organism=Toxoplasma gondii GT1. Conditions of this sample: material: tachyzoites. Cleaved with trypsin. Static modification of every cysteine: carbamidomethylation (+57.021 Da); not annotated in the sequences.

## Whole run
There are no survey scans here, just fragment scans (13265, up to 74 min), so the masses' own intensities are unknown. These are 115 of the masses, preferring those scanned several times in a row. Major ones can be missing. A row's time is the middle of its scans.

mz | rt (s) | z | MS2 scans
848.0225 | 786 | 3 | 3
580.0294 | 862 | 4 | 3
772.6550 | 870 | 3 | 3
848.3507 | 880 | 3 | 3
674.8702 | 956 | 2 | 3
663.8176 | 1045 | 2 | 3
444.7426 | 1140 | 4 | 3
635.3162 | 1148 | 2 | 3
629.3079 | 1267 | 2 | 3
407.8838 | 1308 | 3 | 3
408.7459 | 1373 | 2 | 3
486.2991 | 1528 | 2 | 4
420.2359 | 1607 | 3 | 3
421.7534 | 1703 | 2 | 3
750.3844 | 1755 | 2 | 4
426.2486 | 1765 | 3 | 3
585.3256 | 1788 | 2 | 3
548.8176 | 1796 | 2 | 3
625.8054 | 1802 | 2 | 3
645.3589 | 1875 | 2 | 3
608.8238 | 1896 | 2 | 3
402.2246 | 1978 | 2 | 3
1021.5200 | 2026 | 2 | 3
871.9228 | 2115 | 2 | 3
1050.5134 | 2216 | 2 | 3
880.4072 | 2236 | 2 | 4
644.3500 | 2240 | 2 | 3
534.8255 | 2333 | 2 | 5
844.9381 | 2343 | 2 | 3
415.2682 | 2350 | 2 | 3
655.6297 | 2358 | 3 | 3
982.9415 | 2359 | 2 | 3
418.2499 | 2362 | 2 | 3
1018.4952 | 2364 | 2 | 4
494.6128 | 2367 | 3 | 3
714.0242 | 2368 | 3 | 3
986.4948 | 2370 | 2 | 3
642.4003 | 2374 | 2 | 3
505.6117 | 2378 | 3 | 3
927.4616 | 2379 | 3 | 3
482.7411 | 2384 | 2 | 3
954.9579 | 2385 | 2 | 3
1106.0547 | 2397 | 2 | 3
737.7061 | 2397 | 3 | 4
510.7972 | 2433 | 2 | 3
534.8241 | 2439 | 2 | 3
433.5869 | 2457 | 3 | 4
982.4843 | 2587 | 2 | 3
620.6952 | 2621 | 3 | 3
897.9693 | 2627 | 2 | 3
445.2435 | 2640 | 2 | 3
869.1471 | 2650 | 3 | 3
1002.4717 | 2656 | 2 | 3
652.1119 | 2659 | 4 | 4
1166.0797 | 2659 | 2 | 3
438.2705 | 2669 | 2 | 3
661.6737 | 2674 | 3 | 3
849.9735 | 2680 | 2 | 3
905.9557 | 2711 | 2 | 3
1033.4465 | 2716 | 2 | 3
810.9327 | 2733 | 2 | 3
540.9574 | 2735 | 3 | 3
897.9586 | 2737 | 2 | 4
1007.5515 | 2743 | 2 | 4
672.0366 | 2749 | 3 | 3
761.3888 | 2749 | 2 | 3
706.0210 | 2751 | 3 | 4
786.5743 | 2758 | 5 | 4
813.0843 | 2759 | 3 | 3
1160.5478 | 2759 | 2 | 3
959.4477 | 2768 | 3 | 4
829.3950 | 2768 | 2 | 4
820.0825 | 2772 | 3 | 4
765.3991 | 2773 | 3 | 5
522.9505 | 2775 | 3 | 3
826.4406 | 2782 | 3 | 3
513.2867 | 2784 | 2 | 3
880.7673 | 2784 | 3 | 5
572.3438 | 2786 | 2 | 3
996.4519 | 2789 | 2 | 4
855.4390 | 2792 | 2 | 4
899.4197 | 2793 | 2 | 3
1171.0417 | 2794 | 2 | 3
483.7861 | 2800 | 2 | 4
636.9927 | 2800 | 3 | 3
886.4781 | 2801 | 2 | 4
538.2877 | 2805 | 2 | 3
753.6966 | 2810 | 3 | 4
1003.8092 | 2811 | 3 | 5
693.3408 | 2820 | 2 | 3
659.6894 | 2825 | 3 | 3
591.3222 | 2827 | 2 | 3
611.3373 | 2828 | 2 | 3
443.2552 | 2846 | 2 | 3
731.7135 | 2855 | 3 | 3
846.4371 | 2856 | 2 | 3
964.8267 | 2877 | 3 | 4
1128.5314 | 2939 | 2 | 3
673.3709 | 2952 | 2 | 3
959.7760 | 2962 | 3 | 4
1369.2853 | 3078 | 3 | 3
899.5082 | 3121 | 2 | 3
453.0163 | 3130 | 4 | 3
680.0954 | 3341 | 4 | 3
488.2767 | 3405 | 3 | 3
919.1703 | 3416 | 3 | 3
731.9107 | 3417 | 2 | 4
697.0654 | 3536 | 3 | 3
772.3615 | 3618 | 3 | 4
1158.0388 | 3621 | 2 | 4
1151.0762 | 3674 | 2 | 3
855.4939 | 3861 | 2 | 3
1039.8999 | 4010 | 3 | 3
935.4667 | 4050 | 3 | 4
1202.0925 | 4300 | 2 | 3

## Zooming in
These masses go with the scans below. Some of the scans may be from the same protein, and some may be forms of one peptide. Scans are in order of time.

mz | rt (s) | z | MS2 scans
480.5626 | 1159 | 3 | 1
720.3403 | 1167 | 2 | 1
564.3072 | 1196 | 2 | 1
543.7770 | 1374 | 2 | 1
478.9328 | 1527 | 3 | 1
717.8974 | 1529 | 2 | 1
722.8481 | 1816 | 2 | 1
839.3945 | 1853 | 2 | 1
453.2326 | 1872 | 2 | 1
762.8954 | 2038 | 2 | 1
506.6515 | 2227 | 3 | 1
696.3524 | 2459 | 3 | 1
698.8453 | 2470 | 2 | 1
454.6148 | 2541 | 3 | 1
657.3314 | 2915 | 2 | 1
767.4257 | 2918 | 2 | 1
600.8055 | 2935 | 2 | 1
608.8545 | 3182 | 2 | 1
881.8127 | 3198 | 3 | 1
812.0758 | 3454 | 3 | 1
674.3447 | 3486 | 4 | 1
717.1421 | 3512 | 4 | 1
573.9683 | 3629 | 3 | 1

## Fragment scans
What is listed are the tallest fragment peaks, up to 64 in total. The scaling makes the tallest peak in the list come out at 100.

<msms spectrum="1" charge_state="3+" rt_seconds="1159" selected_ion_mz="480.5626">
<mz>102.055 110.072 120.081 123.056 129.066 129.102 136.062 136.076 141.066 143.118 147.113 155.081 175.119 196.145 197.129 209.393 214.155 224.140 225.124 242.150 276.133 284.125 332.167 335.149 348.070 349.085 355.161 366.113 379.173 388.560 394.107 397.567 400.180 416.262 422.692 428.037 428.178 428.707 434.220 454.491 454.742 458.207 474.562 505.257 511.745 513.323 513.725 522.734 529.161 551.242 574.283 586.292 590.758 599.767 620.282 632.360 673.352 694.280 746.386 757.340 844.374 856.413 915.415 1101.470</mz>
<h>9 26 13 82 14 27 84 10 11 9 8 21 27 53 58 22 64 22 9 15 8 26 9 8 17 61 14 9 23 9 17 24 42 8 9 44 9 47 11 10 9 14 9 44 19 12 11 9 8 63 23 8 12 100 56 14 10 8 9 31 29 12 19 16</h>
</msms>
Candidate: QLPGEASHDAVCR
Probability correct: 0.99
Not ruled out: none
Source protein: Rhoptry neck protein RON3 (TGGT1_223920, S7UWM8)
Fragment annotation: 175.12 -> y1 +R, 335.15 -> y2 +C, 434.22 -> y3 +V, 505.26 -> y4 +A, 620.28 -> y5 +D, 757.34 -> y6 +H, 379.17 -> y6++, 844.37 -> y7 +S, 422.69 -> y7++, 915.42 -> y8 +A, 458.21 -> y8++, 522.73 -> y9++ +E, 1101.47 -> y10 +G, 551.24 -> y10++, 599.77 -> y11++ +P, 400.18 -> y11+++, 242.15 -> b2 +QL, 513.73 -> y9-H2O++, 590.76 -> y11-H2O++, 224.14 -> b2-H2O, 225.12 -> b2-NH3, 214.16 -> a2, 474.56 -> precursor-H2O+++, 155.08 -> internal-PG, 284.13 -> internal-PGE, 355.16 -> internal-PGEA, 102.06 -> immonium E, 110.07 -> immonium H

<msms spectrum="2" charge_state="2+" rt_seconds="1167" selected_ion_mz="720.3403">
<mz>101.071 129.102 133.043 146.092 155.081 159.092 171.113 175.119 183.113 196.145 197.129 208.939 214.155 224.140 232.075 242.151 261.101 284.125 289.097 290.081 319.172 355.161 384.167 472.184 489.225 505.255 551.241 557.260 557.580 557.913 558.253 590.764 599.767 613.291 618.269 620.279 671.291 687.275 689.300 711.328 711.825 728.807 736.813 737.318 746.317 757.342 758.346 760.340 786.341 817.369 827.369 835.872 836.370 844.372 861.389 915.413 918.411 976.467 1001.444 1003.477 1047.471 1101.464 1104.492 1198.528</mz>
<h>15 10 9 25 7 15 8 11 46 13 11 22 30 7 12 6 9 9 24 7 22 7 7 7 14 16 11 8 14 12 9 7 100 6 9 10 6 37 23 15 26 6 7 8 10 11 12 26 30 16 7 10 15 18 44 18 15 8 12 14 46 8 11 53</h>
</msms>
Same neutral mass as scan 1, at another charge and at about the same time. Recurring here: that scan's y1, y4, y5, y6, y7, y8, y10++ and y11++.
Candidate: QLPGEASHDAVCR
Probability correct: 0.99
Not ruled out: none
Source protein: Rhoptry neck protein RON3 (TGGT1_223920, S7UWM8)
Fragment annotation: 175.12 -> y1 +R, 505.26 -> y4 +AVC, 620.28 -> y5 +D, 757.34 -> y6 +H, 844.37 -> y7 +S, 915.41 -> y8 +A, 551.24 -> y10++ +GE, 1198.53 -> y11 +P, 599.77 -> y11++, 242.15 -> b2 +QL, 590.76 -> y11-H2O++, 224.14 -> b2-H2O, 101.07 -> a1, 214.16 -> a2, 711.33 -> precursor-H2O++, 711.83 -> precursor-NH3++, 284.13 -> internal-PGE, 355.16 -> internal-PGEA, 133.04 -> immonium C(cam)

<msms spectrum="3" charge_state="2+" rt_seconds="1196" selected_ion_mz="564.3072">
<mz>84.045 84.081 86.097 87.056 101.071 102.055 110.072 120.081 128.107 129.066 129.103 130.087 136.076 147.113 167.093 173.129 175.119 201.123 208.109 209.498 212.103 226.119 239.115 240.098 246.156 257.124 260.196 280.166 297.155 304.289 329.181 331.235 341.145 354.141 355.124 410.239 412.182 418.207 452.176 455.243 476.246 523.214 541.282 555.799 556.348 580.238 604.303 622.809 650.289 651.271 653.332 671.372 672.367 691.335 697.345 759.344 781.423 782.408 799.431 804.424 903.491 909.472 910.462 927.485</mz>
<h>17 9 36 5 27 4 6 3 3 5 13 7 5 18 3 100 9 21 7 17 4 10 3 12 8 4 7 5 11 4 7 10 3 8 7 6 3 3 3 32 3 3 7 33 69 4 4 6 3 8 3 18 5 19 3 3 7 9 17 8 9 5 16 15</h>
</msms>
Candidate: SIQQDPQAIK
Probability correct: 0.99
Not ruled out: none
Source protein: Rhoptry neck protein RON3 (TGGT1_223920, S7UWM8)
Fragment annotation: 147.11 -> y1 +K, 260.20 -> y2 +I, 331.24 -> y3 +A, 556.35 -> y5 +PQ, 671.37 -> y6 +D, 799.43 -> y7 +Q, 927.49 -> y8 +Q, 201.12 -> b2 +SI, 329.18 -> b3 +Q, 129.10 -> y1-H2O, 130.09 -> y1-NH3, 781.42 -> y7-H2O, 782.41 -> y7-NH3, 909.47 -> y8-H2O, 910.46 -> y8-NH3, 455.24 -> y8-H2O++, 173.13 -> a2, 555.80 -> precursor-NH3++, 226.12 -> internal-PQ, 257.12 -> internal-QQ, 297.16 -> internal-PQA, 341.15 -> internal-QDP, 410.24 -> internal-PQAI, 412.18 -> internal-DPQA, 84.05 -> immonium Q-NH3, 84.08 -> immonium K-NH3, 86.10 -> immonium L/I, 101.07 -> immonium Q

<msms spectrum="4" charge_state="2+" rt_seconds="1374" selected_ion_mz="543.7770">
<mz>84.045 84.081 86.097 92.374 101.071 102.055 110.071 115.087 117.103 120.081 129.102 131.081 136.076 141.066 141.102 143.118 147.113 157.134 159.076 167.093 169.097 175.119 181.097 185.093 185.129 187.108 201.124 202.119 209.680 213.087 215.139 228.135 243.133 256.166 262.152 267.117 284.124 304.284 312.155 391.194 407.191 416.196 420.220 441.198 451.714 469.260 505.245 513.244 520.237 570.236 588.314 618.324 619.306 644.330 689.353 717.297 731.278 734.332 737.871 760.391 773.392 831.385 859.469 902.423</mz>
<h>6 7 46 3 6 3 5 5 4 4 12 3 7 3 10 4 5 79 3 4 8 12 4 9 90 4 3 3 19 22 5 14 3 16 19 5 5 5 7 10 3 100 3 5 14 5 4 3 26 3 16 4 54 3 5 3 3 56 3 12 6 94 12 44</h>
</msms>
Candidate: AIAPDVEESR
Probability correct: 0.99
Not ruled out: none
Source protein: Rhoptry neck protein RON3 (TGGT1_223920, S7UWM8)
Fragment annotation: 175.12 -> y1 +R, 262.15 -> y2 +S, 391.19 -> y3 +E, 520.24 -> y4 +E, 619.31 -> y5 +V, 734.33 -> y6 +D, 831.39 -> y7 +P, 416.20 -> y7++, 902.42 -> y8 +A, 451.71 -> y8++, 185.13 -> b2 +AI, 256.17 -> b3 +A, 407.19 -> y7-H2O++, 157.13 -> a2, 141.10 -> internal-AP-CO, 169.10 -> internal-AP, 185.09 -> internal-PD-CO, 213.09 -> internal-PD, 284.12 -> internal-APD, 312.16 -> internal-PDV, 441.20 -> internal-PDVE, 84.05 -> immonium E-H2O, 86.10 -> immonium L/I, 102.06 -> immonium E

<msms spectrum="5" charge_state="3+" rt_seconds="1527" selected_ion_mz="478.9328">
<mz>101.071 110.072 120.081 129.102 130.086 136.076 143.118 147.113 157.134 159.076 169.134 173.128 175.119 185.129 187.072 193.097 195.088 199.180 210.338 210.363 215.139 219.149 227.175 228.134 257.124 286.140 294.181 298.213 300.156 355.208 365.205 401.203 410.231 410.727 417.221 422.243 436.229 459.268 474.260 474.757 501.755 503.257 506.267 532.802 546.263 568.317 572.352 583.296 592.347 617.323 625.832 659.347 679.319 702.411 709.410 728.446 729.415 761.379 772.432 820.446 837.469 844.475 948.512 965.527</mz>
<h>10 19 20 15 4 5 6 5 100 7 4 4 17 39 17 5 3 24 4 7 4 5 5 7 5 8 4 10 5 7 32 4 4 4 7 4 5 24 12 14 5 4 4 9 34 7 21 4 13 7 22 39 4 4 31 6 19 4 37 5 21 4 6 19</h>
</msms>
Candidate: AIDAVQQHLGQVR
Probability correct: 0.99
Not ruled out: none
Source protein: Rhoptry neck protein RON3 (TGGT1_223920, S7UWM8)
Fragment annotation: 175.12 -> y1 +R, 459.27 -> y4 +GQV, 572.35 -> y5 +L, 709.41 -> y6 +H, 355.21 -> y6++, 837.47 -> y7 +Q, 965.53 -> y8 +Q, 532.80 -> y9++ +V, 568.32 -> y10++ +A, 625.83 -> y11++ +D, 185.13 -> b2 +AI, 300.16 -> b3 +D, 820.45 -> y7-NH3, 410.73 -> y7-NH3++, 474.76 -> y8-NH3++, 617.32 -> y11-NH3++, 157.13 -> a2, 159.08 -> internal-DA-CO, 187.07 -> internal-DA, 228.13 -> internal-VQ, 257.12 -> internal-QQ, 286.14 -> internal-DAV, 436.23 -> internal-QHLG, 101.07 -> immonium Q, 110.07 -> immonium H
Likely co-fragmented peptide: ALLIENQR/2 at m/z 478.78, with 298.21 -> b3, 417.22 -> y3, 546.26 -> y4, 659.35 -> y5, 772.43 -> y6

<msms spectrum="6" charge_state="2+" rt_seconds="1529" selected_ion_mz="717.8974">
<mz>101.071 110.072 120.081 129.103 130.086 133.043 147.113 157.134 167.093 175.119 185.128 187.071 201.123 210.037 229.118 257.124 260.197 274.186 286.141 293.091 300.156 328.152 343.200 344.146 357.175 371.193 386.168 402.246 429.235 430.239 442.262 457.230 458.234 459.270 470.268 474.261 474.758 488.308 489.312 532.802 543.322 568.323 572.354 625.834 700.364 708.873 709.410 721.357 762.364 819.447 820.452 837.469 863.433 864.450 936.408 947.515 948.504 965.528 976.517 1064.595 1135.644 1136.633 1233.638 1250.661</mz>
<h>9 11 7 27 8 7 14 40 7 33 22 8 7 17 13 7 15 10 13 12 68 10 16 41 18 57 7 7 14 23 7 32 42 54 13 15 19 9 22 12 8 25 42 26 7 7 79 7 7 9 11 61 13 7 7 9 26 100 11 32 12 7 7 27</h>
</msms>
The same neutral mass as scan 5, in a different charge state and at about the same time. The peaks in common include scan 5's y4, y5, y6, y7, y8, y9++, y10++ and y11++.
Candidate: AIDAVQQHLGQVR
Probability correct: 0.99
Not ruled out: none
Source protein: Rhoptry neck protein RON3 (TGGT1_223920, S7UWM8)
Fragment annotation: 175.12 -> y1 +R, 274.19 -> y2 +V, 402.25 -> y3 +Q, 459.27 -> y4 +G, 572.35 -> y5 +L, 709.41 -> y6 +H, 837.47 -> y7 +Q, 965.53 -> y8 +Q, 1064.60 -> y9 +V, 532.80 -> y9++, 1135.64 -> y10 +A, 568.32 -> y10++, 1250.66 -> y11 +D, 625.83 -> y11++, 185.13 -> b2 +AI, 300.16 -> b3 +D, 371.19 -> b4 +A, 863.43 -> b8, 976.52 -> b9 +L, 820.45 -> y7-NH3, 948.50 -> y8-NH3, 474.76 -> y8-NH3++, 1233.64 -> y11-NH3, 157.13 -> a2, 343.20 -> a4, 187.07 -> internal-DA, 201.12 -> internal-ID-CO, 229.12 -> internal-ID, 257.12 -> internal-QQ, 286.14 -> internal-DAV, 101.07 -> immonium Q, 110.07 -> immonium H

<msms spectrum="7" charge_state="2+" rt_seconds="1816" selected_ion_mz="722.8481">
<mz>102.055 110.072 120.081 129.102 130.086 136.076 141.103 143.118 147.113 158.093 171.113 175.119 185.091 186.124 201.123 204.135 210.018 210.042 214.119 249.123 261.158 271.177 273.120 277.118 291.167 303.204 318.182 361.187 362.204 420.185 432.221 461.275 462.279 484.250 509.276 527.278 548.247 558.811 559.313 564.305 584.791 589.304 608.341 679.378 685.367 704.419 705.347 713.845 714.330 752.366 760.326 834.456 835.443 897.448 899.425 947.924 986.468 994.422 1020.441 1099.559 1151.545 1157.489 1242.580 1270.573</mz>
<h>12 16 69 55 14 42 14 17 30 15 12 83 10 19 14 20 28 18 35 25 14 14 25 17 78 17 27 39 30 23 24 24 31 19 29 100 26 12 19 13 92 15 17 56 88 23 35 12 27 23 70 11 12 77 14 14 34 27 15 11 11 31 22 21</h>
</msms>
Candidate: FEDRPDYAYLR
Probability correct: 0.99
Not ruled out: none
Source protein: Casein kinase I (Q6QNM1)
Fragment annotation: 175.12 -> y1 +R, 685.37 -> y5, 897.45 -> y7 +PD, 527.28 -> y8++ +R, 584.79 -> y9++ +D, 277.12 -> b2 +FE, 548.25 -> b4 +DR, 760.33 -> b6 +PD, 994.42 -> b8 +YA, 1157.49 -> b9 +Y, 1270.57 -> b10 +L, 158.09 -> y1-NH3, 271.18 -> y2-NH3, 1151.55 -> y9-NH3, 249.12 -> a2, 1242.58 -> a10, 713.85 -> precursor-H2O++, 714.33 -> precursor-NH3++, 102.06 -> immonium E, 120.08 -> immonium F, 136.08 -> immonium Y

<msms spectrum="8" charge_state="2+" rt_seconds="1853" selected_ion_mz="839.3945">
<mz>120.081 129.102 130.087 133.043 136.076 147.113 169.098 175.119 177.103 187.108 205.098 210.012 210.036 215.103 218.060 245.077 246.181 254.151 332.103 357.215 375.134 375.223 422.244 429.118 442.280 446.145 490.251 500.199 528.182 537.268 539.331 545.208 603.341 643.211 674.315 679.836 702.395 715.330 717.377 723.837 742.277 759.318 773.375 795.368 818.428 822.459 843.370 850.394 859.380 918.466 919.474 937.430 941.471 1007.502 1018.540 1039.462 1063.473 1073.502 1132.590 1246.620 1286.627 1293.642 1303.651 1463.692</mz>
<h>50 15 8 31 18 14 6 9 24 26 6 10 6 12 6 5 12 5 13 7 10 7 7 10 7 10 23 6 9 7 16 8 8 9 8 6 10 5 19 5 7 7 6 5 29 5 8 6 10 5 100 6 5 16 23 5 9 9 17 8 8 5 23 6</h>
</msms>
Candidate: DVCGNNVTTNIDEVK
Probability correct: 0.99
Not ruled out: none
Source protein: Rhoptry neck protein RON3 (TGGT1_223920, S7UWM8)
Fragment annotation: 147.11 -> y1 +K, 246.18 -> y2 +V, 375.22 -> y3 +E, 490.25 -> y4 +D, 603.34 -> y5 +I, 717.38 -> y6 +N, 818.43 -> y7 +T, 919.47 -> y8 +T, 1018.54 -> y9 +V, 1132.59 -> y10 +N, 1246.62 -> y11 +N, 1303.65 -> y12 +G, 1463.69 -> y13 +C, 215.10 -> b2 +DV, 375.13 -> b3 +C, 759.32 -> b7, 129.10 -> y1-H2O, 130.09 -> y1-NH3, 357.22 -> y3-H2O, 1286.63 -> y12-NH3, 723.84 -> y13-NH3++, 528.18 -> b5-H2O, 643.21 -> b6-NH3, 742.28 -> b7-NH3, 187.11 -> a2, 218.06 -> internal-CG, 245.08 -> internal-DE, 332.10 -> internal-CGN, 446.15 -> internal-CGNN, 133.04 -> immonium C(cam)

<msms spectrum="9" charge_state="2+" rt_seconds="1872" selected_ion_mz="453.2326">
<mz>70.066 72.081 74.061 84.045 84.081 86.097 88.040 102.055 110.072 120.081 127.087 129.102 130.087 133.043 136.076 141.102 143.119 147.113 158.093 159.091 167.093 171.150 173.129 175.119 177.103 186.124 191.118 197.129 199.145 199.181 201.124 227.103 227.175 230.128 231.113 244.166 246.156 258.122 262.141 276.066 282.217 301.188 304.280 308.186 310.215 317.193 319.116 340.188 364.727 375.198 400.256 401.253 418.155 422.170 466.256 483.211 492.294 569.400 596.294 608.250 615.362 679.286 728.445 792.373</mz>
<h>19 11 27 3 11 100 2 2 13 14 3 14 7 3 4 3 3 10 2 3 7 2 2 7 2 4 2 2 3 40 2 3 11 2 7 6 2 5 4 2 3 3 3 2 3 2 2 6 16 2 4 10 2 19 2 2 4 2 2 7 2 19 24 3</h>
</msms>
Candidate: LLAWCDK
Probability correct: 0.99
Not ruled out: none
Source protein: Rhoptry neck protein RON3 (TGGT1_223920, S7UWM8)
Fragment annotation: 147.11 -> y1 +K, 262.14 -> y2 +D, 422.17 -> y3 +C, 608.25 -> y4 +W, 679.29 -> y5 +A, 792.37 -> y6 +L, 227.18 -> b2 +LL, 129.10 -> y1-H2O, 130.09 -> y1-NH3, 199.18 -> a2, 230.13 -> internal-AW-CO, 258.12 -> internal-AW, 276.07 -> internal-CD, 418.16 -> internal-AWC, 84.08 -> immonium K-NH3, 86.10 -> immonium L/I, 88.04 -> immonium D, 133.04 -> immonium C(cam), 159.09 -> immonium W

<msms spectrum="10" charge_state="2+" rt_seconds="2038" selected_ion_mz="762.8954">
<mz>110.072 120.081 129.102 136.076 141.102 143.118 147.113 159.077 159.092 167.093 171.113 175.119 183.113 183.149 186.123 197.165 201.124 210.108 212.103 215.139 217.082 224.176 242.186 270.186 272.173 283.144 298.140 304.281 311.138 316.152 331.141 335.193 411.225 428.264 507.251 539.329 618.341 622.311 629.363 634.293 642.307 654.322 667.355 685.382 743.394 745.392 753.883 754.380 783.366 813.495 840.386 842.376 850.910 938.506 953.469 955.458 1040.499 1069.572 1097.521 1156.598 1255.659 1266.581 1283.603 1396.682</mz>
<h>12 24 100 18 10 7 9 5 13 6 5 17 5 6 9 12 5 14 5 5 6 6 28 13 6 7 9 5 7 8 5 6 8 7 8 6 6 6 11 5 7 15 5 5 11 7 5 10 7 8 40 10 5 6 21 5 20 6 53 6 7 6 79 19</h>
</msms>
Candidate: KIWGSLGEFSSGTR
Probability correct: 0.99
Not ruled out: none
Source protein: Rhoptry neck protein RON3 (TGGT1_223920, S7UWM8)
Fragment annotation: 175.12 -> y1 +R, 507.25 -> y5, 654.32 -> y6 +F, 783.37 -> y7 +E, 840.39 -> y8 +G, 953.47 -> y9 +L, 1040.50 -> y10 +S, 1097.52 -> y11 +G, 1283.60 -> y12 +W, 642.31 -> y12++, 1396.68 -> y13 +I, 242.19 -> b2 +KI, 428.26 -> b3 +W, 1266.58 -> y12-NH3, 224.18 -> b2-H2O, 753.88 -> precursor-H2O++, 754.38 -> precursor-NH3++, 143.12 -> internal-LG-CO, 159.08 -> internal-GT, 171.11 -> internal-LG, 183.11 -> internal-SL-H2O, 201.12 -> internal-SL, 331.14 -> internal-WGS, 120.08 -> immonium F, 159.09 -> immonium W

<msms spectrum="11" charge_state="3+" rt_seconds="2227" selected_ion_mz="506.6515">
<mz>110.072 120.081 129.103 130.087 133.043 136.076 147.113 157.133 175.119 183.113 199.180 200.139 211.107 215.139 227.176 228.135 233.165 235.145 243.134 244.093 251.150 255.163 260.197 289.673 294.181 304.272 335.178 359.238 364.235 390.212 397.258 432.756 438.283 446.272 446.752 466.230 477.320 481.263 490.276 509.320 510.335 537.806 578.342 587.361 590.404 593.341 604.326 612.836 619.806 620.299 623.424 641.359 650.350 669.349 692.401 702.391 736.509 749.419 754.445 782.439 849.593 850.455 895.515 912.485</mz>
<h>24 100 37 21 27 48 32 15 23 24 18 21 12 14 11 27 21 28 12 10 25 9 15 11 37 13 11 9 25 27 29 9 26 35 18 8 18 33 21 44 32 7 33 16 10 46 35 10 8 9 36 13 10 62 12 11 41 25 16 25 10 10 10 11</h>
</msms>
Candidate: RLPAACILLIHLK
Probability correct: 0.99
Not ruled out: none
Source protein: Rhoptry neck protein RON3 (TGGT1_223920, S7UWM8)
Fragment annotation: 147.11 -> y1 +K, 260.20 -> y2 +L, 397.26 -> y3 +H, 623.42 -> y5 +LI, 736.51 -> y6 +L, 849.59 -> y7 +I, 438.28 -> b4, 509.32 -> b5 +A, 255.16 -> b5++, 669.35 -> b6 +C, 335.18 -> b6++, 782.44 -> b7 +I, 895.52 -> b8 +L, 129.10 -> y1-H2O, 130.09 -> y1-NH3, 175.12 -> b3-H2O++, 641.36 -> a6, 754.45 -> a7, 364.24 -> internal-LIH, 477.32 -> internal-LLIH, 110.07 -> immonium H, 133.04 -> immonium C(cam)

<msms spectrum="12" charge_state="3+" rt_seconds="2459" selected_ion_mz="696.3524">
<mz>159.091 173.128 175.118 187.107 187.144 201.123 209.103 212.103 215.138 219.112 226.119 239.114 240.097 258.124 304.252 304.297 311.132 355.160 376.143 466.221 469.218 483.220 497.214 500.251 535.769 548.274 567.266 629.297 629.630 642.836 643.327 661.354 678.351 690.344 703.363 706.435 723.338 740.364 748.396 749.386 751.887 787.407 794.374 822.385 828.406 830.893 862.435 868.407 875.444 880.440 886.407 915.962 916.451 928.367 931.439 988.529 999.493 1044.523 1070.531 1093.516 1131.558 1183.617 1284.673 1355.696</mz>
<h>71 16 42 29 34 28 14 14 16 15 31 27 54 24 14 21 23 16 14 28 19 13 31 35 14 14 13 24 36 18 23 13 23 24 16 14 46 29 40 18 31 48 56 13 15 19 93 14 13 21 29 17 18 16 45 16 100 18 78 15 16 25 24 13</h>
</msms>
Candidate: QQAWAFATLAHNSLNSATR
Probability correct: 0.99
Not ruled out: none
Source protein: Rhoptry neck protein RON3 (TGGT1_223920, S7UWM8)
Fragment annotation: 175.12 -> y1 +R, 548.27 -> y5, 661.35 -> y6 +L, 748.40 -> y7 +S, 862.44 -> y8 +N, 999.49 -> y9 +H, 500.25 -> y9++, 1070.53 -> y10 +A, 535.77 -> y10++, 1183.62 -> y11 +L, 1284.67 -> y12 +T, 642.84 -> y12++, 1355.70 -> y13 +A, 678.35 -> y13++, 751.89 -> y14++ +F, 787.41 -> y15++ +A, 880.44 -> y16++ +W, 915.96 -> y17++ +A, 239.11 -> b2-H2O, 240.10 -> b2-NH3, 311.13 -> b3-NH3, 497.21 -> b4-NH3, 567.27 -> b5-H2O, 886.41 -> b8-H2O, 690.34 -> precursor-H2O+++, 173.13 -> internal-SL-CO, 187.14 -> internal-TL-CO, 201.12 -> internal-SL, 209.10 -> internal-AH, 215.14 -> internal-TL, 219.11 -> internal-AF, 258.12 -> internal-AW, 159.09 -> immonium W

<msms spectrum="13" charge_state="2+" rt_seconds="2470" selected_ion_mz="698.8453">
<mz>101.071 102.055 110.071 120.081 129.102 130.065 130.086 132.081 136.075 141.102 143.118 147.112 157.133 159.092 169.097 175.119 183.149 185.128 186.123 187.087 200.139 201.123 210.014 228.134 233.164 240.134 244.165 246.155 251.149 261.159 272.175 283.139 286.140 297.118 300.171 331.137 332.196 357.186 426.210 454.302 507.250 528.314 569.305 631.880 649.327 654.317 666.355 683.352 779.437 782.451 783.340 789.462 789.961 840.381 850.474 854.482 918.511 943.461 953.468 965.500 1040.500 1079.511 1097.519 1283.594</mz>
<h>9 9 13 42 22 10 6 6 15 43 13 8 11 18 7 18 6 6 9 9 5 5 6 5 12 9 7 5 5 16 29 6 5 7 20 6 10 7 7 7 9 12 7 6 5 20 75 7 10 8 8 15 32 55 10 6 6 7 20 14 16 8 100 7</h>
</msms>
Against scan 10, the neutral mass is about 128.10 Da lighter. Recurring here: that scan's y1, y5, y6, y8, y9, y10, y11 and y12. Shifted by that mass: scan 10's b3 to 300.17 (b2 here).
Candidate: IWGSLGEFSSGTR
Probability correct: 0.99
Not ruled out: none
Source protein: Rhoptry neck protein RON3 (TGGT1_223920, S7UWM8)
Fragment annotation: 175.12 -> y1 +R, 507.25 -> y5, 654.32 -> y6 +F, 840.38 -> y8 +GE, 953.47 -> y9 +L, 1040.50 -> y10 +S, 1097.52 -> y11 +G, 1283.59 -> y12 +W, 300.17 -> b2 +IW, 357.19 -> b3 +G, 1079.51 -> y11-H2O, 426.21 -> b4-H2O, 272.18 -> a2, 201.12 -> internal-SL, 331.14 -> internal-WGS, 102.06 -> immonium E, 120.08 -> immonium F, 159.09 -> immonium W

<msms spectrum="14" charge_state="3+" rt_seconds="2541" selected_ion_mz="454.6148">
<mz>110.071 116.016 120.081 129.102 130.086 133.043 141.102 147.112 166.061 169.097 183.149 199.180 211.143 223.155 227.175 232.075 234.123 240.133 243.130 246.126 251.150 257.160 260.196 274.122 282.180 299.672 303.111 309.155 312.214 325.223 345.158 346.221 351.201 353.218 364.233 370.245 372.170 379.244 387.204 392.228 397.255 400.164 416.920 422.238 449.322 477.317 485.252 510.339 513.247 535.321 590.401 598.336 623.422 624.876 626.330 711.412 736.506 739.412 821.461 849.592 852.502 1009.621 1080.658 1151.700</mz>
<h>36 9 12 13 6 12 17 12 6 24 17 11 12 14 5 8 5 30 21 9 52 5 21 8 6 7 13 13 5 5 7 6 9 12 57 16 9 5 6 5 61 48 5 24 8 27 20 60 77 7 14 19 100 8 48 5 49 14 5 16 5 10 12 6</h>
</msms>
Against scan 11, this peptide measures about 156.11 Da lighter. The peaks in common include scan 11's y1, y2, y3, y5, y6 and y7. Moved by the same mass: scan 11's b4 to 282.18 (b3 here), b5 to 353.22 (b4 here), b6 to 513.25 (b5 here), b7 to 626.33 (b6 here), b8 to 739.41 (b7 here).
Candidate: LPAACILLIHLK
Probability correct: 0.99
Not ruled out: none
Source protein: Rhoptry neck protein RON3 (TGGT1_223920, S7UWM8)
Fragment annotation: 147.11 -> y1 +K, 260.20 -> y2 +L, 397.26 -> y3 +H, 510.34 -> y4 +I, 623.42 -> y5 +L, 312.21 -> y5++, 736.51 -> y6 +L, 849.59 -> y7 +I, 1009.62 -> y8 +C, 1080.66 -> y9 +A, 1151.70 -> y10 +A, 624.88 -> y11++ +P, 416.92 -> y11+++, 211.14 -> b2 +LP, 282.18 -> b3 +A, 353.22 -> b4 +A, 513.25 -> b5 +C, 626.33 -> b6 +I, 739.41 -> b7 +L, 852.50 -> b8 +L, 129.10 -> y1-H2O, 130.09 -> y1-NH3, 379.24 -> y3-H2O, 183.15 -> a2, 325.22 -> a4, 485.25 -> a5, 598.34 -> a6, 141.10 -> internal-PA-CO, 169.10 -> internal-PA, 199.18 -> internal-IL-CO, 223.16 -> internal-IH-CO, 227.18 -> internal-IL, 232.08 -> internal-AC, 240.13 -> internal-PAA, 246.13 -> internal-CI-CO, 251.15 -> internal-IH, 274.12 -> internal-CI, 303.11 -> internal-AAC, 345.16 -> internal-ACI, 364.23 -> internal-LIH, 387.20 -> internal-CIL, 400.16 -> internal-PAAC, 477.32 -> internal-LLIH, 110.07 -> immonium H, 133.04 -> immonium C(cam)

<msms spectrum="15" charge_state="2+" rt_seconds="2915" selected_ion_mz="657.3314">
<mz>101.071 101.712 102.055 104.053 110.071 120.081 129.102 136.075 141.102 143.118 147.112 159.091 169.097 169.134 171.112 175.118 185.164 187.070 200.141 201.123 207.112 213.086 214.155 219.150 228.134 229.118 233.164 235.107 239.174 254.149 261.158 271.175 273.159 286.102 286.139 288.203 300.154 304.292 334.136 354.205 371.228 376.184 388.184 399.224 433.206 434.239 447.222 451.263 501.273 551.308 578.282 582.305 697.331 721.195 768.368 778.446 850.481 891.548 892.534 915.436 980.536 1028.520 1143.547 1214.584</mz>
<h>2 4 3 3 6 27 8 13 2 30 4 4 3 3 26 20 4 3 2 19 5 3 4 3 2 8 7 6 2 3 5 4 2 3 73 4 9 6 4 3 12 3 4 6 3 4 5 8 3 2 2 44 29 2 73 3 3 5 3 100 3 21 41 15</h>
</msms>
Candidate: VADLFADMYLR
Probability correct: 0.99
Not ruled out: none
Source protein: Rhoptry neck protein RON3 (TGGT1_223920, S7UWM8)
Fragment annotation: 175.12 -> y1 +R, 288.20 -> y2 +L, 451.26 -> y3 +Y, 582.31 -> y4 +M, 697.33 -> y5 +D, 768.37 -> y6 +A, 915.44 -> y7 +F, 1028.52 -> y8 +L, 1143.55 -> y9 +D, 1214.58 -> y10 +A, 171.11 -> b2 +VA, 286.14 -> b3 +D, 399.22 -> b4 +L, 271.18 -> y2-NH3, 434.24 -> y3-NH3, 143.12 -> a2, 371.23 -> a4, 187.07 -> internal-AD, 201.12 -> internal-DL-CO, 229.12 -> internal-DL, 233.16 -> internal-LF-CO, 261.16 -> internal-LF, 300.15 -> internal-ADL, 334.14 -> internal-FAD, 376.18 -> internal-DLF, 447.22 -> internal-ADLF, 104.05 -> immonium M, 120.08 -> immonium F, 136.08 -> immonium Y

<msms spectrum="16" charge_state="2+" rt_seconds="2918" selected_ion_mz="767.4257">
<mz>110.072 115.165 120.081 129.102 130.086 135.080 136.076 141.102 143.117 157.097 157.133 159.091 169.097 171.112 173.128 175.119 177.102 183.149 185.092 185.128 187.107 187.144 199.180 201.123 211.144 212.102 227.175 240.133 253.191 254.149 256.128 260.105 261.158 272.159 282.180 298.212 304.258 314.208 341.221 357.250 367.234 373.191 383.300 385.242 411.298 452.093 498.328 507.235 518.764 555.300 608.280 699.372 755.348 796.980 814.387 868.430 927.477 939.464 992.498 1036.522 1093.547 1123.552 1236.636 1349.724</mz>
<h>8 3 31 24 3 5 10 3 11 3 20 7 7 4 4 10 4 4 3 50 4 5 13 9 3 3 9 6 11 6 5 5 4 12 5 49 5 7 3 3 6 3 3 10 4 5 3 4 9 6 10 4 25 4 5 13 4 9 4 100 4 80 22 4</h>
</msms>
Candidate: ALLISPAIFTCATR
Probability correct: 0.99
Not ruled out: none
Source protein: Histone arginine methyltransferase PRMT5 (TGGT1_215560, S7UQT1)
Fragment annotation: 175.12 -> y1 +R, 507.24 -> y4 +CAT, 608.28 -> y5 +T, 755.35 -> y6 +F, 868.43 -> y7 +I, 939.46 -> y8 +A, 1036.52 -> y9 +P, 518.76 -> y9++, 1123.55 -> y10 +S, 1236.64 -> y11 +I, 1349.72 -> y12 +L, 185.13 -> b2 +AL, 298.21 -> b3 +L, 411.30 -> b4 +I, 498.33 -> b5 +S, 157.13 -> a2, 383.30 -> a4, 141.10 -> internal-PA-CO, 157.10 -> internal-SP-CO, 169.10 -> internal-PA, 173.13 -> internal-IS-CO, 185.09 -> internal-SP, 199.18 -> internal-LL-CO, 201.12 -> internal-IS, 227.18 -> internal-LL, 256.13 -> internal-SPA, 261.16 -> internal-IF, 282.18 -> internal-PAI, 314.21 -> internal-LIS, 120.08 -> immonium F

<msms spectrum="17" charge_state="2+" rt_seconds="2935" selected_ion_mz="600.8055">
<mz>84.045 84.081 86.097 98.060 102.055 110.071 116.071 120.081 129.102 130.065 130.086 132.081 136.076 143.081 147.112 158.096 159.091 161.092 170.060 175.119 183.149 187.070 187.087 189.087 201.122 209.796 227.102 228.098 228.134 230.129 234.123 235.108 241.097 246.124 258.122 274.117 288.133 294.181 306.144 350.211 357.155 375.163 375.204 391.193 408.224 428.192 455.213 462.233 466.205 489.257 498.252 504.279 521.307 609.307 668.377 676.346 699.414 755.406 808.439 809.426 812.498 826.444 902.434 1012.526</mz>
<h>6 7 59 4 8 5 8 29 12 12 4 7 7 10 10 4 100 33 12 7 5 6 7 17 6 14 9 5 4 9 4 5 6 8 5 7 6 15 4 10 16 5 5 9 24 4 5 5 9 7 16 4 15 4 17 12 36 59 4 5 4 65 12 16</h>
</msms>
Candidate: TSWASFLNFK
Probability correct: 0.99
Not ruled out: none
Source protein: Rhoptry neck protein RON3 (TGGT1_223920, S7UWM8)
Fragment annotation: 147.11 -> y1 +K, 294.18 -> y2 +F, 408.22 -> y3 +N, 521.31 -> y4 +L, 668.38 -> y5 +F, 755.41 -> y6 +S, 826.44 -> y7 +A, 1012.53 -> y8 +W, 189.09 -> b2 +TS, 375.16 -> b3 +W, 129.10 -> y1-H2O, 130.09 -> y1-NH3, 391.19 -> y3-NH3, 504.28 -> y4-NH3, 808.44 -> y7-H2O, 498.25 -> y8-NH3++, 357.16 -> b3-H2O, 428.19 -> b4-H2O, 161.09 -> a2, 228.13 -> internal-LN, 230.13 -> internal-WA-CO, 235.11 -> internal-SF, 246.12 -> internal-SW-CO, 258.12 -> internal-WA, 274.12 -> internal-SW, 288.13 -> internal-ASF-H2O, 306.14 -> internal-ASF, 375.20 -> internal-FLN, 462.23 -> internal-SFLN, 84.08 -> immonium K-NH3, 86.10 -> immonium L/I, 120.08 -> immonium F, 159.09 -> immonium W

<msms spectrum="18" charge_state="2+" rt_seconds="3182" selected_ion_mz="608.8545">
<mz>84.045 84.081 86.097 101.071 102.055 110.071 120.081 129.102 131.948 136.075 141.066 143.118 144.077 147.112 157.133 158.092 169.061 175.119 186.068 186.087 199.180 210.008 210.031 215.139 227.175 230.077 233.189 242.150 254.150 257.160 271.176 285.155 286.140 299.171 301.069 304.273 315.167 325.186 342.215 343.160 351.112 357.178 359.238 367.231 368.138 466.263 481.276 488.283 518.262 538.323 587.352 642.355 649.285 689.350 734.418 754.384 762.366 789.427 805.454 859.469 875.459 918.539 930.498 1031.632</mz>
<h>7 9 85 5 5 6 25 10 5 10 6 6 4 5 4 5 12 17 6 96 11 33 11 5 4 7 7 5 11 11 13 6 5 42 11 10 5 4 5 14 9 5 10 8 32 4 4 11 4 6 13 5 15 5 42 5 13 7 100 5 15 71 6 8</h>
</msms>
Candidate: ANIIAFVEALR
Probability correct: 0.99
Not ruled out: none
Source protein: Rhoptry neck protein RON3 (TGGT1_223920, S7UWM8)
Fragment annotation: 175.12 -> y1 +R, 359.24 -> y3 +AL, 488.28 -> y4 +E, 587.35 -> y5 +V, 734.42 -> y6 +F, 805.45 -> y7 +A, 918.54 -> y8 +I, 1031.63 -> y9 +I, 186.09 -> b2 +AN, 299.17 -> b3 +I, 342.22 -> y3-NH3, 169.06 -> b2-NH3, 466.26 -> b5-NH3, 158.09 -> a2, 271.18 -> a3, 199.18 -> internal-II-CO, 227.18 -> internal-II, 84.05 -> immonium E-H2O, 86.10 -> immonium L/I, 102.06 -> immonium E, 120.08 -> immonium F

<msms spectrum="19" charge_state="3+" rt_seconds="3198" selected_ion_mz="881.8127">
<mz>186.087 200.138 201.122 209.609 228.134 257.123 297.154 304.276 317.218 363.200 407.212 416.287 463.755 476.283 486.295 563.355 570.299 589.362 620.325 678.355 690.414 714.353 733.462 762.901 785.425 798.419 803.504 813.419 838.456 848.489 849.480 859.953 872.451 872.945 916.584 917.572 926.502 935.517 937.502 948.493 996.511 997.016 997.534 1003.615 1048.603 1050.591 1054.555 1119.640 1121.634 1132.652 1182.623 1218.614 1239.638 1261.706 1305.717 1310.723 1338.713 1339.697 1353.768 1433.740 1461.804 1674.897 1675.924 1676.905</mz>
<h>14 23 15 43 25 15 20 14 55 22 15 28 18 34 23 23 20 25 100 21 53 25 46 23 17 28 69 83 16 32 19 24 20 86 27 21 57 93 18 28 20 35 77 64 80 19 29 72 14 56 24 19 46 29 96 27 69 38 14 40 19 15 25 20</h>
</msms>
Candidate: RGGAVESGVLAGQGVWALSDGLFVGLK
Probability correct: 0.99
Not ruled out: none
Source protein: Rhoptry neck protein RON3 (TGGT1_223920, S7UWM8)
Fragment annotation: 317.22 -> y3 +GLK, 416.29 -> y4 +V, 563.36 -> y5 +F, 733.46 -> y7 +GL, 848.49 -> y8 +D, 935.52 -> y9 +S, 1048.60 -> y10 +L, 1119.64 -> y11 +A, 1305.72 -> y12 +W, 1461.80 -> y14 +GV, 570.30 -> b6, 714.35 -> b8 +SG, 813.42 -> b9 +V, 407.21 -> b9++, 926.50 -> b10 +L, 463.76 -> b10++, 997.53 -> b11 +A, 1054.56 -> b12 +G, 1182.62 -> b13 +Q, 1239.64 -> b14 +G, 620.33 -> b14++, 1338.71 -> b15 +V, 762.90 -> b16++ +W, 798.42 -> b17++ +A, 785.43 -> a9, 1310.72 -> a15, 186.09 -> internal-GQ, 201.12 -> internal-LS, 228.13 -> internal-GAV, 257.12 -> internal-AGQ

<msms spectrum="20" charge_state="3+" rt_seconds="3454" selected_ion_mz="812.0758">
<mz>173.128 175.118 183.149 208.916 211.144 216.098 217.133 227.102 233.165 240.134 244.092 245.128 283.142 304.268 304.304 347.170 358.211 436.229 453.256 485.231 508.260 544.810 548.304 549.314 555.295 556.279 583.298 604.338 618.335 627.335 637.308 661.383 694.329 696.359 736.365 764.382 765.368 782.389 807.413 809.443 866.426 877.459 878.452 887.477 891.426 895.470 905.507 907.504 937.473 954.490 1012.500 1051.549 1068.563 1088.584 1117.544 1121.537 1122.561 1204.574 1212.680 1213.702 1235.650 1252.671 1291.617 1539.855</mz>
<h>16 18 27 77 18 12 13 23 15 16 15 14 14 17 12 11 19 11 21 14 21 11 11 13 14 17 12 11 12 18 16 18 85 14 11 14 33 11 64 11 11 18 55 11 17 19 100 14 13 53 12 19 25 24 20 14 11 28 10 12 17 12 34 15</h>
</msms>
Candidate: EKPEIFQASLSSYFLGEWFR
Probability correct: 0.90
Not ruled out: none
Source protein: Rhoptry neck protein RON3 (TGGT1_223920, S7UWM8)
Fragment annotation: 175.12 -> y1 +R, 508.26 -> y3 +WF, 637.31 -> y4 +E, 694.33 -> y5 +G, 807.41 -> y6 +L, 1117.54 -> y8 +YF, 1204.57 -> y9 +S, 1291.62 -> y10 +S, 240.13 -> b2-H2O, 1012.50 -> b9-H2O, 1121.54 -> b19-H2O++
Likely co-fragmented peptide: QAFLNAHIPLFLYPFLNTVSK/3 at m/z 811.78, with 347.17 -> b3, 548.30 -> y5, 661.38 -> y6, 782.39 -> b7, 905.51 -> y8, 1068.56 -> y9

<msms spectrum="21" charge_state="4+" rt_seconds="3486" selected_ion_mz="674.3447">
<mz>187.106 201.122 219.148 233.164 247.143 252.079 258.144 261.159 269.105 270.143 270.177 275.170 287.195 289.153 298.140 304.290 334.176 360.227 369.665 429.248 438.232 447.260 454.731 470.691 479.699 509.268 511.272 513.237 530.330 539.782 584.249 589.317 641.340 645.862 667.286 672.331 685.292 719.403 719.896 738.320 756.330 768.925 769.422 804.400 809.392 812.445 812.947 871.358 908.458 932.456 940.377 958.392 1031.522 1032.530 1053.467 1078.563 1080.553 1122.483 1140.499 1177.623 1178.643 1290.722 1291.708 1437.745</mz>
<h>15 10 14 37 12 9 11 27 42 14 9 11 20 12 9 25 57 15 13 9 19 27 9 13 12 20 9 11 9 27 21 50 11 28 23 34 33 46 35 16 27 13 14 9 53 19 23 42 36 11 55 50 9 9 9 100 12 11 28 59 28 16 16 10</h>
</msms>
Candidate: MHSLDTADSLSVFLVGLVHYAYQK
Probability correct: 0.99
Not ruled out: none
Source protein: Rhoptry neck protein RON3 (TGGT1_223920, S7UWM8)
Fragment annotation: 275.17 -> y2 +QK, 438.23 -> y3 +Y, 509.27 -> y4 +A, 672.33 -> y5 +Y, 809.39 -> y6 +H, 908.46 -> y7 +V, 454.73 -> y7++, 511.27 -> y8++ +L, 1078.56 -> y9 +G, 539.78 -> y9++, 1177.62 -> y10 +V, 589.32 -> y10++, 1290.72 -> y11 +L, 645.86 -> y11++, 719.40 -> y12++ +F, 768.93 -> y13++ +V, 812.45 -> y14++ +S, 269.11 -> b2 +MH, 584.25 -> b5 +SLD, 685.29 -> b6 +T, 756.33 -> b7 +A, 871.36 -> b8 +D, 958.39 -> b9 +S, 479.70 -> b9++, 258.14 -> y2-NH3, 667.29 -> b6-H2O, 738.32 -> b7-H2O, 369.67 -> b7-H2O++, 940.38 -> b9-H2O, 470.69 -> b9-H2O++, 1053.47 -> b10-H2O, 1140.50 -> b11-H2O, 187.11 -> internal-SV, 201.12 -> internal-SL, 219.15 -> internal-VF-CO, 233.16 -> internal-FL-CO, 247.14 -> internal-VF, 261.16 -> internal-FL, 270.18 -> internal-LVG, 334.18 -> internal-SVF, 360.23 -> internal-VFL, 447.26 -> internal-LSVF, 769.42 -> y13++ isotope, 812.95 -> y14++ isotope

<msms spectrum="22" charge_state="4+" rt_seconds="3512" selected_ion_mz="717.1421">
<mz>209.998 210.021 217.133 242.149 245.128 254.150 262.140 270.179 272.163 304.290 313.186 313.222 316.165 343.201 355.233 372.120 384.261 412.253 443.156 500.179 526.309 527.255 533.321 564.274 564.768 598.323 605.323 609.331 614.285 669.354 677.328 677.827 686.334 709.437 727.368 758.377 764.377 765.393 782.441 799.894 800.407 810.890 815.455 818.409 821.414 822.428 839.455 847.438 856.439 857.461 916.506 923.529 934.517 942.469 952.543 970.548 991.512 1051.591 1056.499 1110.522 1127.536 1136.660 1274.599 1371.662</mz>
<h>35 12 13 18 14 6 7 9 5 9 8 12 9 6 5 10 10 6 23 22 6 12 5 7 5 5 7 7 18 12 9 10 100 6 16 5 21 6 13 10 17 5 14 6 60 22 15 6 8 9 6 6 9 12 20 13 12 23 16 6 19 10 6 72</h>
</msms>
Candidate: GLTGSTVALGLLALAGVPFANSQISHQDK
Probability correct: 0.99
Not ruled out: none
Source protein: Rhoptry neck protein RON3 (TGGT1_223920, S7UWM8)
Fragment annotation: 262.14 -> y2 +DK, 527.26 -> y4 +HQ, 614.29 -> y5 +S, 727.37 -> y6 +I, 942.47 -> y8 +SQ, 1056.50 -> y9 +N, 1127.54 -> y10 +A, 564.27 -> y10++, 1274.60 -> y11 +F, 1371.66 -> y12 +P, 686.33 -> y12++, 764.38 -> y14++ +GV, 799.89 -> y15++ +A, 856.44 -> y16++ +L, 272.16 -> b3 +GLT, 857.46 -> b10, 970.55 -> b11 +L, 1110.52 -> y10-NH3, 677.33 -> y12-H2O++, 677.83 -> y12-NH3++, 847.44 -> y16-H2O++, 254.15 -> b3-H2O, 598.32 -> b7-H2O, 669.35 -> b8-H2O, 782.44 -> b9-H2O, 839.46 -> b10-H2O, 952.54 -> b11-H2O, 1136.66 -> b13-H2O, 217.13 -> internal-PF-CO, 242.15 -> internal-QI, 245.13 -> internal-PF, 313.19 -> internal-ALAG, 316.17 -> internal-PFA, 355.23 -> internal-ALGL

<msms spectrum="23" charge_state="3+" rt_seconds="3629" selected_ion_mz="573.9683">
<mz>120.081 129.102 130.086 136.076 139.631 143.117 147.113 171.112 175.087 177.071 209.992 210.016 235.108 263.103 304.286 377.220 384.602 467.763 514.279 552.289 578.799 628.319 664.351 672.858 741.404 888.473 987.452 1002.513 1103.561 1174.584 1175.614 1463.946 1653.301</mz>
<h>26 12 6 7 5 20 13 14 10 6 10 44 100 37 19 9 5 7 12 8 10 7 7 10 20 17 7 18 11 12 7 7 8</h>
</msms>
Candidate: DFIGLATNFLNHMVK
Probability correct: 0.99
Not ruled out: none
Source protein: Rhoptry neck protein RON3 (TGGT1_223920, S7UWM8)
Fragment annotation: 147.11 -> y1 +K, 377.22 -> y3 +MV, 514.28 -> y4 +H, 628.32 -> y5 +N, 741.40 -> y6 +L, 888.47 -> y7 +F, 1002.51 -> y8 +N, 1103.56 -> y9 +T, 552.29 -> y9++, 1174.58 -> y10 +A, 672.86 -> y12++ +GL, 263.10 -> b2 +DF, 129.10 -> y1-H2O, 130.09 -> y1-NH3, 578.80 -> y10-H2O++, 664.35 -> y12-NH3++, 235.11 -> a2, 143.12 -> internal-IG-CO, 171.11 -> internal-IG, 120.08 -> immonium F

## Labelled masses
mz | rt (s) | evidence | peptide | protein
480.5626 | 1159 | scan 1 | QLPGEASHDAVCR | Rhoptry neck protein RON3 (S7UWM8)
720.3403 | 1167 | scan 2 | QLPGEASHDAVCR | Rhoptry neck protein RON3 (S7UWM8)
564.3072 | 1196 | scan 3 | SIQQDPQAIK | Rhoptry neck protein RON3 (S7UWM8)
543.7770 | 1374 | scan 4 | AIAPDVEESR | Rhoptry neck protein RON3 (S7UWM8)
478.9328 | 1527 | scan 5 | AIDAVQQHLGQVR | Rhoptry neck protein RON3 (S7UWM8)
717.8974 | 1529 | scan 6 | AIDAVQQHLGQVR | Rhoptry neck protein RON3 (S7UWM8)
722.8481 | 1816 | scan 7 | FEDRPDYAYLR | Casein kinase I (Q6QNM1)
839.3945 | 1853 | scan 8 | DVCGNNVTTNIDEVK | Rhoptry neck protein RON3 (S7UWM8)
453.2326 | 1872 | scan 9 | LLAWCDK | Rhoptry neck protein RON3 (S7UWM8)
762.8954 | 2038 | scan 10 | KIWGSLGEFSSGTR | Rhoptry neck protein RON3 (S7UWM8)
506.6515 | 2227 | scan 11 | RLPAACILLIHLK | Rhoptry neck protein RON3 (S7UWM8)
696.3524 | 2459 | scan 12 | QQAWAFATLAHNSLNSATR | Rhoptry neck protein RON3 (S7UWM8)
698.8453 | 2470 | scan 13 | IWGSLGEFSSGTR | Rhoptry neck protein RON3 (S7UWM8)
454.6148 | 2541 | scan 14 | LPAACILLIHLK | Rhoptry neck protein RON3 (S7UWM8)
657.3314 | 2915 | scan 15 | VADLFADMYLR | Rhoptry neck protein RON3 (S7UWM8)
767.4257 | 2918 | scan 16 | ALLISPAIFTCATR | Histone arginine methyltransferase PRMT5 (S7UQT1)
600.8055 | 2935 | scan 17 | TSWASFLNFK | Rhoptry neck protein RON3 (S7UWM8)
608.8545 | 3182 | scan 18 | ANIIAFVEALR | Rhoptry neck protein RON3 (S7UWM8)
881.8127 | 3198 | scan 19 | RGGAVESGVLAGQGVWALSDGLFVGLK | Rhoptry neck protein RON3 (S7UWM8)
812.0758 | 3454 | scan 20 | EKPEIFQASLSSYFLGEWFR | Rhoptry neck protein RON3 (S7UWM8)
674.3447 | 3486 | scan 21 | MHSLDTADSLSVFLVGLVHYAYQK | Rhoptry neck protein RON3 (S7UWM8)
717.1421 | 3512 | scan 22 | GLTGSTVALGLLALAGVPFANSQISHQDK | Rhoptry neck protein RON3 (S7UWM8)
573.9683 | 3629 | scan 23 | DFIGLATNFLNHMVK | Rhoptry neck protein RON3 (S7UWM8)

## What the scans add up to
- Scans 1, 2, 3, 4, 5, 6, 8, 9, 10, 11, 12, 13, 14, 15, 17, 18, 19, 20, 21, 22 and 23: 19 peptides of Rhoptry neck protein RON3 (TGGT1_223920, S7UWM8). These scans cover residues 154-164, 386-412, 467-473, 484-498, 673-687, 760-770, 863-872, 972-995, 1067-1076, 1101-1110, 1175-1188, 1328-1356, 1435-1460, 1491-1503, 1617-1636 and 1815-1833 of its 1958 residues.